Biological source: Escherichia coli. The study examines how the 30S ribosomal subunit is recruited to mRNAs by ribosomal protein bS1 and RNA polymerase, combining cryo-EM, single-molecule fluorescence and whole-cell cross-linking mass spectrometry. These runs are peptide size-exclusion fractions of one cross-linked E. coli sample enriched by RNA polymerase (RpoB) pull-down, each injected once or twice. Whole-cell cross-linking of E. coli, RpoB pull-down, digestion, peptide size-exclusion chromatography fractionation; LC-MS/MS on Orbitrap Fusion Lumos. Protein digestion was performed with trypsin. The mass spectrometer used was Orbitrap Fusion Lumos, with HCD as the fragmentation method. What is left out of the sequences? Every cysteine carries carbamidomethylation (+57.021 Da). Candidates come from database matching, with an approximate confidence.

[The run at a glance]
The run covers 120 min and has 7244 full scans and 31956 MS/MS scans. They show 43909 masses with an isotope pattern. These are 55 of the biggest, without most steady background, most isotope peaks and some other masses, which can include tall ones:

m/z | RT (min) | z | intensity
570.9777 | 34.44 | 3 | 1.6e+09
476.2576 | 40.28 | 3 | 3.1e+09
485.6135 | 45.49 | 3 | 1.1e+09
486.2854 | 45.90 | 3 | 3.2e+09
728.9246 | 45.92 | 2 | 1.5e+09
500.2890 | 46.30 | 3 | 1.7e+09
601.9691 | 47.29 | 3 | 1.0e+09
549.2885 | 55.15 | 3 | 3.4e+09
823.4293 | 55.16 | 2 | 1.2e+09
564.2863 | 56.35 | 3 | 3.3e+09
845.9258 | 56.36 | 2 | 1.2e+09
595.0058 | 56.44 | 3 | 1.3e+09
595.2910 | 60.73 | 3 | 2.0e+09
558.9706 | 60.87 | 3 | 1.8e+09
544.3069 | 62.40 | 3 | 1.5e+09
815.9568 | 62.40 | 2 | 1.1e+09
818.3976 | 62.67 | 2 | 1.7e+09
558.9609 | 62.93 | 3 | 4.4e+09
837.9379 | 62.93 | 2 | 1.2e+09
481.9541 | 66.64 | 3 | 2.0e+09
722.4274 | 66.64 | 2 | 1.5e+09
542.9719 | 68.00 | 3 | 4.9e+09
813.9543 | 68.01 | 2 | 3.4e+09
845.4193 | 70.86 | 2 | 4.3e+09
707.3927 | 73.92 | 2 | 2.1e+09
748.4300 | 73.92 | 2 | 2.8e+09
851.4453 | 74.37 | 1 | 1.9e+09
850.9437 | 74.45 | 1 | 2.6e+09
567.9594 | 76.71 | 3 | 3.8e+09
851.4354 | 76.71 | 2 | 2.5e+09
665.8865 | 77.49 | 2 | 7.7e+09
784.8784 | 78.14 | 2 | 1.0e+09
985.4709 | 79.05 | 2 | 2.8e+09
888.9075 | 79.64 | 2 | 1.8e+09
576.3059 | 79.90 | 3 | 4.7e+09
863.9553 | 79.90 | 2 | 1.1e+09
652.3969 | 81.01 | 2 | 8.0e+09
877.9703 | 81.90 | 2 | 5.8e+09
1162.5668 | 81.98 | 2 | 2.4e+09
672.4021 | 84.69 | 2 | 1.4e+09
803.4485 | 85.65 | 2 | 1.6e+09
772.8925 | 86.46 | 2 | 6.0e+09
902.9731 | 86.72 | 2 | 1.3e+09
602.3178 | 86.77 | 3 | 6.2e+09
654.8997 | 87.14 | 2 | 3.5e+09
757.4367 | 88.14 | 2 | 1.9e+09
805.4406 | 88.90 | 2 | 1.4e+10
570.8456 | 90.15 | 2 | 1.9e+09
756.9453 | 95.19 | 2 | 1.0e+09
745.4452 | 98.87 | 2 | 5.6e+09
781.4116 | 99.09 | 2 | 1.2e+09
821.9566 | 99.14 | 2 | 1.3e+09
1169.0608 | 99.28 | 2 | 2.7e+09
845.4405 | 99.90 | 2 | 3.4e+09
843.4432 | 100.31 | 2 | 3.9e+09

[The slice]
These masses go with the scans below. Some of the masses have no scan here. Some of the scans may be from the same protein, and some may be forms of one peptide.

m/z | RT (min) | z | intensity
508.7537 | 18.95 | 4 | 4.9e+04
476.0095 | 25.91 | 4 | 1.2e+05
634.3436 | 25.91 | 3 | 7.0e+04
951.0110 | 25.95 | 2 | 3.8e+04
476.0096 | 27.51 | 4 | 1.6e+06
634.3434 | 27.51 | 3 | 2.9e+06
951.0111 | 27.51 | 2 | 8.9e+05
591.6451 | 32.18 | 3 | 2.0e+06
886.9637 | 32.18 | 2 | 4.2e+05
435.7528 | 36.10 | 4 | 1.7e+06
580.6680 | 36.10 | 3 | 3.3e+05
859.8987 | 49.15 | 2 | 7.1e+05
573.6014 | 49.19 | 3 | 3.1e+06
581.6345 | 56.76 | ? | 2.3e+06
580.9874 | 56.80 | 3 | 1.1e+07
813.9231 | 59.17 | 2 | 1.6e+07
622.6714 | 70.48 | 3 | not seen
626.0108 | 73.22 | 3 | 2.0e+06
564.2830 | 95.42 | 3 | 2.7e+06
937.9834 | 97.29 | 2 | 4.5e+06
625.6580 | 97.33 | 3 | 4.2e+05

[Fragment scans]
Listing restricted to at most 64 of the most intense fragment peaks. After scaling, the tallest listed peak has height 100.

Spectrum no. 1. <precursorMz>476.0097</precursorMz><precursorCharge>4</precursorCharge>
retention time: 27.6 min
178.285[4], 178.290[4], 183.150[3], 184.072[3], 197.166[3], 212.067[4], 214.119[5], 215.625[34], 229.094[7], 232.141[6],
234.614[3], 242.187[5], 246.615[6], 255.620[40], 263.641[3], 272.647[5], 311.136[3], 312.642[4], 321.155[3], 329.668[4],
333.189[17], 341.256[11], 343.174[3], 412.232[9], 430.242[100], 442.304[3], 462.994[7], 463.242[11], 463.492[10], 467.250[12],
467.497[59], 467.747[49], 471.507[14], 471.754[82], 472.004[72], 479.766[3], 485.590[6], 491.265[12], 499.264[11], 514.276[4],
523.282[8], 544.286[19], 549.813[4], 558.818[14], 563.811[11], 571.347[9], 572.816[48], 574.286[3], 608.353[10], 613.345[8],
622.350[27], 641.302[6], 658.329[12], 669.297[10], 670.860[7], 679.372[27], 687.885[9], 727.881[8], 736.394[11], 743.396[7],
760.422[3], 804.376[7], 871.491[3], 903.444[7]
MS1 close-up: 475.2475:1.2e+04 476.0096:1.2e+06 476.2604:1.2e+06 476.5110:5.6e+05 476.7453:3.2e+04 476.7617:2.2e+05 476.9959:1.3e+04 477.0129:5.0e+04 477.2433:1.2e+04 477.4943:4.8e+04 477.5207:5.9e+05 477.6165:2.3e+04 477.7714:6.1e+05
Identified fragments: 214.119: internal VN, 215.625: y4^2, 229.094: internal NN, 232.141: y2, 242.187: b2, 263.641: y5-H2O^2, 272.647: y5^2, 321.155: y6-NH3^2, 329.668: y6^2, 333.189: y3, 341.256: b3, 412.232: y4-H2O, 430.242: y4, 442.304: b4, 471.507: precursor-H2O^4, 471.754: precursor-NH3^4, 472.004: precursor-NH3^4 iso1, 479.766: b9^2, 491.265: b14^3, 514.276: b10-H2O^2, 523.282: b10^2, 544.286: y5, 563.811: b11-H2O^2, 571.347: b5, 572.816: b11^2, 613.345: b12-H2O^2, 622.350: b12^2, 641.302: y6-NH3, 658.329: y6, 670.860: b13-NH3^2, 679.372: b13^2, 727.881: b14-NH3^2, 736.394: b14^2, 743.396: b7, 871.491: b8
Rank 1: KIVTEGDKSSVVNNPTGR
Match confidence: almost certain, 99%

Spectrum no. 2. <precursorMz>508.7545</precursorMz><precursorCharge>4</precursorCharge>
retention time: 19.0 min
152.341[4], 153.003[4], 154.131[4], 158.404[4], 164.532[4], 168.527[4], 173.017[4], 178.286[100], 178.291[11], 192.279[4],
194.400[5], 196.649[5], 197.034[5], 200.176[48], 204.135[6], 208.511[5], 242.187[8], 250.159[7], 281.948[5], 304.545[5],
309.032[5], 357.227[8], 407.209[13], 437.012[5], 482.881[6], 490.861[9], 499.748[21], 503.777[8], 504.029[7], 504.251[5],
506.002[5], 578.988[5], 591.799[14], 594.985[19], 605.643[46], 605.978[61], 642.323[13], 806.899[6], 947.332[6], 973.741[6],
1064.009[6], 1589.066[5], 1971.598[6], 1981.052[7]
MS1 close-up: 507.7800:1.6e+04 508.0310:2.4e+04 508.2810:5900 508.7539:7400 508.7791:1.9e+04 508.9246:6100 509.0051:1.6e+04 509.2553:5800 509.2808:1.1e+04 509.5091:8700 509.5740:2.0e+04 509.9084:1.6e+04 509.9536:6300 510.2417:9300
Identified fragments: -
Rank 1: unassigned

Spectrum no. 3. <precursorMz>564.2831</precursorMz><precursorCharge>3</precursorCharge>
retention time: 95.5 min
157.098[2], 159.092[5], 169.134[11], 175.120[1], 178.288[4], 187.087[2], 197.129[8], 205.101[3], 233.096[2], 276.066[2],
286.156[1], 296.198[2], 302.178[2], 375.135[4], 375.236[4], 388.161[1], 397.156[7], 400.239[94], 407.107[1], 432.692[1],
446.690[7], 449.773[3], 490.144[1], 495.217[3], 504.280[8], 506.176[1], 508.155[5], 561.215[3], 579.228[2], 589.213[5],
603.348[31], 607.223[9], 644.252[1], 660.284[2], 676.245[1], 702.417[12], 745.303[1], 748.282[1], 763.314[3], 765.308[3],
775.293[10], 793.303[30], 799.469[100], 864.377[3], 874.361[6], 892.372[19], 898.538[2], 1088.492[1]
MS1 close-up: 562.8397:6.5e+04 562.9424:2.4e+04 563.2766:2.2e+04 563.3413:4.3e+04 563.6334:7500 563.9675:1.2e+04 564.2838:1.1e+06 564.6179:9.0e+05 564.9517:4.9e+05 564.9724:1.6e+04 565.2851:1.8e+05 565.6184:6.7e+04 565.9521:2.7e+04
Identified fragments: 159.092: imm(W), 169.134: internal VP-CO, 175.120: y1, 197.129: internal VP, 205.101: a2, 233.096: b2, 276.066: internal CD, 286.156: internal VW, 296.198: internal VPV, 302.178: y5^2, 375.135: internal CDV, 375.236: y3, 400.239: y7^2, 407.107: internal MCD, 449.773: y8^2, 490.144: b4-H2O, 504.280: y4, 506.176: internal MCDV, 508.155: b4, 561.215: internal CDVW, 579.228: a5, 589.213: b5-H2O, 603.348: y5, 607.223: b5, 702.417: y6, 765.308: a6, 775.293: b6-H2O, 793.303: b6, 799.469: y7, 864.377: a7, 874.361: b7-H2O, 892.372: b7, 898.538: y8, 1088.492: b9
Rank 1: TMCDVWVPVVESLR
Match confidence: almost certain, 99%

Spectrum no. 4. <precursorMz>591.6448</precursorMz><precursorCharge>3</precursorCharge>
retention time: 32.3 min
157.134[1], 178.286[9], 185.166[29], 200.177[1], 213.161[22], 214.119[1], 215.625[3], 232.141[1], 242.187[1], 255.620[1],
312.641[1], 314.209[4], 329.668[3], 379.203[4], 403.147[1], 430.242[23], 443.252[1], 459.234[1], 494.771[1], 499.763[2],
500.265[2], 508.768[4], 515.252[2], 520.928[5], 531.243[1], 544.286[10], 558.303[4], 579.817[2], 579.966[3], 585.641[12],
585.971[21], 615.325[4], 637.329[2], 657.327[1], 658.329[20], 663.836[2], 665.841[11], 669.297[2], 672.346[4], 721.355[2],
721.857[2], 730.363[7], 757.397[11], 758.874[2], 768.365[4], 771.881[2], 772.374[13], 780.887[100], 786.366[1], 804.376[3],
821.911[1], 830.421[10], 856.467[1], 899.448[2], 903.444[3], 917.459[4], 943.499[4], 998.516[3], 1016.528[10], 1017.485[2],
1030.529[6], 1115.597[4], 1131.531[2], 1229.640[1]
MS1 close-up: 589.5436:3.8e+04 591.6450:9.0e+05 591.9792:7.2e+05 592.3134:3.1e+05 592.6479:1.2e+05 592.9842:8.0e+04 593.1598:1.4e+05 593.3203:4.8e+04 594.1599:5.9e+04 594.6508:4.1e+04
Compared with scan 1, the neutral mass is about 128.10 Da lighter. Recurring here: scan 1's y2, y4, y4^2, y5, y6 and y6^2. Shifted by that mass, divided by the ion's charge: that scan's b3 to 213.161 (b2 here), b4 to 314.209 (b3 here), b5 to 443.252 (b4 here), b10^2 to 459.234 (b9^2 here), b11^2 to 508.768 (b10^2 here).
Identified fragments: 185.166: a2, 213.161: b2, 214.119: internal VN, 215.625: y4^2, 232.141: y2, 314.209: b3, 329.668: y6^2, 379.203: y7^2, 403.147: internal TEGD, 430.242: y4, 443.252: b4, 459.234: b9^2, 499.763: b10-H2O^2, 508.768: b10^2, 520.928: y15^3, 544.286: y5, 558.303: b11^2, 579.817: y11^2, 585.641: precursor-H2O^3, 585.971: precursor-NH3^3, 615.325: b12^2, 637.329: y12^2, 657.327: y13-NH3^2, 658.329: y6, 663.836: b13-NH3^2, 665.841: y13^2, 672.346: b13^2, 721.355: y14-H2O^2, 721.857: y14-NH3^2, 730.363: y14^2, 757.397: y7, 771.881: y15-H2O^2, 772.374: y15-NH3^2, 780.887: y15^2, 821.911: y16-NH3^2, 830.421: b8, 856.467: y8, 899.448: b9-H2O, 917.459: b9, 943.499: y9, 998.516: b10-H2O, 1016.528: b10, 1030.529: y10, 1115.597: b11, 1229.640: b12
Rank 1: IVTEGDKSSVVNNPTGR
Match confidence: almost certain, 99%

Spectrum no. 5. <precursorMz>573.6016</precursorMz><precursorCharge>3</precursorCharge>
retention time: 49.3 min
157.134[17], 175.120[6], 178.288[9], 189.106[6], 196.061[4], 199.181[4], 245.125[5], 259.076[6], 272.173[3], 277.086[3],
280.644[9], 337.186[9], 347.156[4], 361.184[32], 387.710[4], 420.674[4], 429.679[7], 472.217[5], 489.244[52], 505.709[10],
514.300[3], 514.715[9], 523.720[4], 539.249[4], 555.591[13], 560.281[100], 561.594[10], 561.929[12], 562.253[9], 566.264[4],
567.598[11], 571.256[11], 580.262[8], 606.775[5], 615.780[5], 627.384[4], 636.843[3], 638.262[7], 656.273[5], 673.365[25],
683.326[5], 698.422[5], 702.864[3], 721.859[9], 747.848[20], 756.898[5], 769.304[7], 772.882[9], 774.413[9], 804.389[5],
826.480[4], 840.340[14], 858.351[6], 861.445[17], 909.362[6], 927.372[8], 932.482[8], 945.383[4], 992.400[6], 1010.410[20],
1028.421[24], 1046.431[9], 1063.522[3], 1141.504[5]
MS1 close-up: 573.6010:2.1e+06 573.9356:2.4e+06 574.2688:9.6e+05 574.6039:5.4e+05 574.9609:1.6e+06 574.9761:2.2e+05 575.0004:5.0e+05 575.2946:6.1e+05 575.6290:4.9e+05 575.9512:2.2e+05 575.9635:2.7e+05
Identified fragments: 175.120: y1, 245.125: y4^2, 259.076: b2-H2O, 277.086: b2, 280.644: y5^2, 337.186: y6^2, 361.184: y3, 387.710: y7^2, 420.674: b7-H2O^2, 429.679: b7^2, 472.217: y4-NH3, 489.244: y4, 514.715: b9-H2O^2, 523.720: b9^2, 560.281: y5, 567.598: precursor-H2O^3, 571.256: b10-H2O^2, 580.262: b10^2, 606.775: b11-H2O^2, 615.780: b11^2, 638.262: b5-H2O, 656.273: b5, 673.365: y6, 721.859: y13^2, 769.304: b6-H2O, 774.413: y7, 840.340: b7-H2O, 858.351: b7, 861.445: y8, 927.372: b8-H2O, 932.482: y9, 945.383: b8, 1028.421: b9-H2O, 1046.431: b9, 1063.522: y10, 1141.504: b10-H2O
Rank 1: EM[Oxidation]LEHMASTLAQGER
Match confidence: almost certain, 99%

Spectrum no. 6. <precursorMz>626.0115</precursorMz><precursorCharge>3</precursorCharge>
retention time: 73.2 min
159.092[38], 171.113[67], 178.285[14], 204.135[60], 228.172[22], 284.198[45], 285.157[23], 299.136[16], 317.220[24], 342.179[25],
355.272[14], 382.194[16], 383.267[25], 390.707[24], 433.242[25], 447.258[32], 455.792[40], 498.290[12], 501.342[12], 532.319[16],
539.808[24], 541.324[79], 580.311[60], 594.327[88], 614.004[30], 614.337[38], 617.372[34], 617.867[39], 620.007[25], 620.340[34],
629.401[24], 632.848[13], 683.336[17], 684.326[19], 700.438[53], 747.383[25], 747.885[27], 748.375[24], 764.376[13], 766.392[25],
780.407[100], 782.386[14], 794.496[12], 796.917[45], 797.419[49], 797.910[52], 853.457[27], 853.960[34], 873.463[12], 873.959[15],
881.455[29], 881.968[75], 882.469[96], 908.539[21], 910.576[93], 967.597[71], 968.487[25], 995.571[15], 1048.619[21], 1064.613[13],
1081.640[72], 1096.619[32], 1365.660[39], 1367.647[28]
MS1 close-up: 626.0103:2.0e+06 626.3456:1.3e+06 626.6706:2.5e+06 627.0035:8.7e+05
Identified fragments: -
Rank 1: no reliable match

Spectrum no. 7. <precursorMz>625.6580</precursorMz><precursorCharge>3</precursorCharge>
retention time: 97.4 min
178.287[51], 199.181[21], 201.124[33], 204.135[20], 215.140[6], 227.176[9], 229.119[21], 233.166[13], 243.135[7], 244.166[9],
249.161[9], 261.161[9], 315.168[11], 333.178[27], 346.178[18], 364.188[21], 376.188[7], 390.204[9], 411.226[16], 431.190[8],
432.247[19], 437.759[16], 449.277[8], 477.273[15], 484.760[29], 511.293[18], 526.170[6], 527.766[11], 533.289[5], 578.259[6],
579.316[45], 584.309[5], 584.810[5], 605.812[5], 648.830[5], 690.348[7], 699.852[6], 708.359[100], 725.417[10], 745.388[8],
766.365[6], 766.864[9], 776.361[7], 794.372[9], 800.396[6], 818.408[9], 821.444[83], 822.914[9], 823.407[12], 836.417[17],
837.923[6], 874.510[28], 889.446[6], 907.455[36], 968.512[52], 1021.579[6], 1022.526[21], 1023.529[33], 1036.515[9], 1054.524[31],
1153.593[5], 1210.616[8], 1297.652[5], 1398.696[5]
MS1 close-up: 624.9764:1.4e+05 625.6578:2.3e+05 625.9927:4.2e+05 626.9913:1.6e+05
Identified fragments: 201.124: b2, 204.135: y2, 215.140: internal LE-CO, 229.119: internal VE, 233.166: internal FL-CO, 243.135: internal LE, 261.161: internal FL, 315.168: y3-H2O, 333.178: y3, 346.178: b3-H2O, 364.188: b3, 376.188: internal EFV, 390.204: internal FLE, 411.226: y7^2, 432.247: y4, 449.277: a4, 477.273: b4, 484.760: y8^2, 579.316: y5, 605.812: y12^2, 690.348: y6-H2O, 699.852: y14^2, 708.359: y6, 818.408: b9-H2O, 821.444: y7, 836.417: b9, 837.923: y16^2, 889.446: b10-H2O, 907.455: b10, 968.512: y8, 1022.526: y9-NH3, 1036.515: b11-H2O, 1054.524: b11, 1153.593: y11, 1210.616: y12, 1398.696: y14
Rank 1: ISYISTGGGAFLEFVEGK
Match confidence: almost certain, 99%

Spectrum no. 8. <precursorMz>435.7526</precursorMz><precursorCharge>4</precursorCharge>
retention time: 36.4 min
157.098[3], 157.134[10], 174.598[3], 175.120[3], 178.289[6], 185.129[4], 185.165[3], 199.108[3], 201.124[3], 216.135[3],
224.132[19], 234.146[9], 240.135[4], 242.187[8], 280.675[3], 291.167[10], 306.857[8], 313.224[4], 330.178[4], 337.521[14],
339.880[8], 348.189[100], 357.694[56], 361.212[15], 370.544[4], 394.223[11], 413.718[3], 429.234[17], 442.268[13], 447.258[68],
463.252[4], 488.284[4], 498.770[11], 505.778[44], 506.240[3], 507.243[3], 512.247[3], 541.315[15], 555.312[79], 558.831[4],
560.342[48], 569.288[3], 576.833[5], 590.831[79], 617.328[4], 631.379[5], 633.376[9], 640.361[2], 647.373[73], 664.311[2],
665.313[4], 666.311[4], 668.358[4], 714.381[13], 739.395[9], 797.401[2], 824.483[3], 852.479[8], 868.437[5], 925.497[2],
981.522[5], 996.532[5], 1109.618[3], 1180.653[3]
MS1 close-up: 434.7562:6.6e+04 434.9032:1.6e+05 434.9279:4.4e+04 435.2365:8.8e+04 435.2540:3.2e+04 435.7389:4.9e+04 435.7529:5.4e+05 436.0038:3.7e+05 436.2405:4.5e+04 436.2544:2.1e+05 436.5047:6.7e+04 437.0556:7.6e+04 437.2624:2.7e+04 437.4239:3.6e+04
Identified fragments: 157.098: internal VG, 157.134: a2, 174.598: y4^2, 185.129: b2, 216.135: y2-H2O, 224.132: y5^2, 234.146: y2, 242.187: internal LK, 280.675: y6^2, 291.167: y3, 313.224: b3, 330.178: y4-H2O, 337.521: b9^3, 348.189: y4, 370.544: b10^3, 394.223: b11^3, 442.268: b4, 447.258: y5, 505.778: b9^2, 555.312: b10^2, 560.342: y6, 569.288: internal PARPM[Oxidation], 590.831: b11^2, 631.379: y7, 647.373: b12^2, 668.358: internal PARPM[Oxidation]V, 1109.618: b10, 1180.653: b11
Rank 1: ALKEPARPM[Oxidation]VAIVGGSK
Match confidence: almost certain, 99%

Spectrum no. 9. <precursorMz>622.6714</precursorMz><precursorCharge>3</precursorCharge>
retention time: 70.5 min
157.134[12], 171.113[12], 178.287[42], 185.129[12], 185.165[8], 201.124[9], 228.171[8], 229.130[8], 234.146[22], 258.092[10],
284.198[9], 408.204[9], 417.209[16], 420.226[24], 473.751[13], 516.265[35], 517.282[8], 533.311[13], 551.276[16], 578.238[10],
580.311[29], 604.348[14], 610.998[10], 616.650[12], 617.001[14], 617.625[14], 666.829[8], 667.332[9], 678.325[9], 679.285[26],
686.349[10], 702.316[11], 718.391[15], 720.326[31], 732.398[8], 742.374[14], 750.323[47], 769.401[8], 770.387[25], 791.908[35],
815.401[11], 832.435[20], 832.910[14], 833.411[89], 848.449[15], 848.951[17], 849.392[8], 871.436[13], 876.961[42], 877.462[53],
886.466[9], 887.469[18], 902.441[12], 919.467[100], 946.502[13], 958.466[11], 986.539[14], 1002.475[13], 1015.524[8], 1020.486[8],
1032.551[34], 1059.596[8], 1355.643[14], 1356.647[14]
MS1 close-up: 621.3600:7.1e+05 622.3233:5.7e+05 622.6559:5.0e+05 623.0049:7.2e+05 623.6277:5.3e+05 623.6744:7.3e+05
Identified fragments: 171.113: b2, 284.198: b3, 580.311: y5, 617.001: precursor-NH3^3, 678.325: y11^2, 742.374: y12^2, 770.387: y6, 791.908: y13^2, 848.449: y14^2, 848.951: y14^2 iso1, 871.436: y7, 876.961: y15^2, 877.462: y15^2 iso1, 958.466: y8, 1355.643: y11, 1356.647: y11 iso1
Rank 1: LGIVKPWNSTW[Trp->Kynurenin]FANTK
Match confidence: highly likely, 90%

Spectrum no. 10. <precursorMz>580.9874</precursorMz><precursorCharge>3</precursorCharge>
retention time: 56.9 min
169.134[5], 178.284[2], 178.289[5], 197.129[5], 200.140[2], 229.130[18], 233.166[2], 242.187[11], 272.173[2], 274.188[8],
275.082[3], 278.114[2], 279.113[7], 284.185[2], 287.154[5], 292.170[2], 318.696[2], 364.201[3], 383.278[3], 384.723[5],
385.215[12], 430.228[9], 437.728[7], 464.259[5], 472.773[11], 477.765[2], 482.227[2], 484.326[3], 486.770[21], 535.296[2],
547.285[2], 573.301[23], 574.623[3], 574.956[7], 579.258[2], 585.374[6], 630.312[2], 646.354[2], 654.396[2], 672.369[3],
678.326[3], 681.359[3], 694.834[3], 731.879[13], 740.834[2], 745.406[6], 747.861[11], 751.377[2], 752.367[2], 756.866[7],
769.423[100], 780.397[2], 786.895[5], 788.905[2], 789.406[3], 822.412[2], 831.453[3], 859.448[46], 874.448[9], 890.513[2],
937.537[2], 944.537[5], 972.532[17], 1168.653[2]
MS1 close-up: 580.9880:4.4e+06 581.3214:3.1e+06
Identified fragments: 169.134: internal PV-CO, 197.129: internal PV, 274.188: y2, 275.082: internal CN, 284.185: b5-H2O^2, 287.154: y5^2, 364.201: b6-H2O^2, 383.278: b3, 385.215: y7^2, 430.228: b7^2, 477.765: b8-H2O^2, 484.326: b4, 486.770: b8^2, 535.296: b9^2, 573.301: y5, 585.374: b5, 672.369: y6, 745.406: b6, 769.423: y7, 831.453: a7, 859.448: b7, 944.537: a8, 972.532: b8, 1168.653: b10
Rank 1: RLLTTCNIPVPSDVR
Match confidence: almost certain, 99%

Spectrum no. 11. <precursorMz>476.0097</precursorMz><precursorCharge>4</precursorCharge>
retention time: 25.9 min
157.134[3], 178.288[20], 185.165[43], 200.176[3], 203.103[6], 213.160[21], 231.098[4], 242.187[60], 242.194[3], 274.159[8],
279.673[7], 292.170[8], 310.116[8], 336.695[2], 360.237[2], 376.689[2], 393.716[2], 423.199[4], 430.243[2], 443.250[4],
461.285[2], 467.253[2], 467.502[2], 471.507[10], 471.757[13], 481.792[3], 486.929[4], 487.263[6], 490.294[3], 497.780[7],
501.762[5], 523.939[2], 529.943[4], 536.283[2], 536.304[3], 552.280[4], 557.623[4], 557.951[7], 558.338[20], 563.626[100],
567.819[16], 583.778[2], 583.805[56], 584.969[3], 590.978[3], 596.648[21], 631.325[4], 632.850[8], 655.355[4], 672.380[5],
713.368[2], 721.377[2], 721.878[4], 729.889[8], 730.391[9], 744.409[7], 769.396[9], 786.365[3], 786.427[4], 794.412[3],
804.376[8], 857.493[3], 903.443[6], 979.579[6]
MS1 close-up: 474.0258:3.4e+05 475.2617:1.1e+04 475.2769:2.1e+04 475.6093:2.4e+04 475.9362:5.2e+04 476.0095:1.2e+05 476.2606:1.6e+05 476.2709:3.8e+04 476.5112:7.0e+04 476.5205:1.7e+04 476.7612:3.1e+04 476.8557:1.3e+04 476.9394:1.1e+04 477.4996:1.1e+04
Relative to scan 4, the neutral mass is about 128.10 Da heavier. The peaks in common include that scan's b2 and b4. Moved by the same mass, divided by the ion's charge: that scan's y2 to 360.237 (y3 here), y4 to 558.338 (y5 here), y4^2 to 279.673 (y5^2 here), y5 to 672.380 (y6 here), y6 to 786.427 (y7 here).
Identified fragments: 185.165: a2, 203.103: internal TE-CO, 213.160: b2, 231.098: internal TE, 279.673: y5^2, 336.695: y6^2, 360.237: y3, 393.716: y7^2, 443.250: b4, 461.285: y4, 471.507: precursor-H2O^4, 471.757: precursor-NH3^4, 486.929: y14^3, 487.263: y14^3 iso1, 529.943: y15^3, 536.304: y10^2, 558.338: y5, 563.626: y16^3, 596.648: y17^3, 655.355: y6-NH3, 672.380: y6, 721.377: y14-NH3^2, 721.878: y14-NH3^2 iso1, 729.889: y14^2, 730.391: y14^2 iso1, 769.396: y7-NH3, 786.427: y7, 794.412: y15^2
Rank 1: IVTEGDKSSVVNNPTGRK
Match confidence: almost certain, 99%

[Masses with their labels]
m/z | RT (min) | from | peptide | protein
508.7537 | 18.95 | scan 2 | unassigned | -
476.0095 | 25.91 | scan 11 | IVTEGDKSSVVNNPTGRK | sra
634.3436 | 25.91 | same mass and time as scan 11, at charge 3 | IVTEGDKSSVVNNPTGRK | sra
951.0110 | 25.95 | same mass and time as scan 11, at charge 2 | IVTEGDKSSVVNNPTGRK | sra
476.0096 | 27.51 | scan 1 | KIVTEGDKSSVVNNPTGR | sra
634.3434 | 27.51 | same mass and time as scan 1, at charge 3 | KIVTEGDKSSVVNNPTGR | sra
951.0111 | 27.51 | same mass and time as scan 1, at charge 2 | KIVTEGDKSSVVNNPTGR | sra
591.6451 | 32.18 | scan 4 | IVTEGDKSSVVNNPTGR | sra
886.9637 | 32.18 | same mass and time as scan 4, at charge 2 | IVTEGDKSSVVNNPTGR | sra
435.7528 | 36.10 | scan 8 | ALKEPARPM[Oxidation]VAIVGGSK | pgk
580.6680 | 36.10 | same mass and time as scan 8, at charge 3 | ALKEPARPM[Oxidation]VAIVGGSK | pgk
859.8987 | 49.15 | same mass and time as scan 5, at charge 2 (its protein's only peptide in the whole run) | EM[Oxidation]LEHMASTLAQGER | ihfB (rests on one peptide)
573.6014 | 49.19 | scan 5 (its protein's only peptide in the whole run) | EM[Oxidation]LEHMASTLAQGER | ihfB (rests on one peptide)
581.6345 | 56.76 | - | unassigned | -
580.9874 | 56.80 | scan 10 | RLLTTCNIPVPSDVR | pgk
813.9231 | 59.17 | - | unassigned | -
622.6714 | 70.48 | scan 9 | LGIVKPWNSTW[Trp->Kynurenin]FANTK | rpsC
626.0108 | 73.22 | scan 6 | unassigned | -
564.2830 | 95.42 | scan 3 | TMCDVWVPVVESLR | dhaL
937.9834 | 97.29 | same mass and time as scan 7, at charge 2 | ISYISTGGGAFLEFVEGK | pgk
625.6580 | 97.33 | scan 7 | ISYISTGGGAFLEFVEGK | pgk

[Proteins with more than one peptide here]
- Scans 1, 4 and 11: 3 peptides of Stationary-phase-induced ribosome-associated protein (sra, P68193). These scans cover residues 22-40 of its 45 residues.
- Scans 7, 8 and 10: 3 peptides of Phosphoglycerate kinase (pgk, Q8XD03). These scans cover residues 177-193, 244-258 and 356-373 of its 387 residues.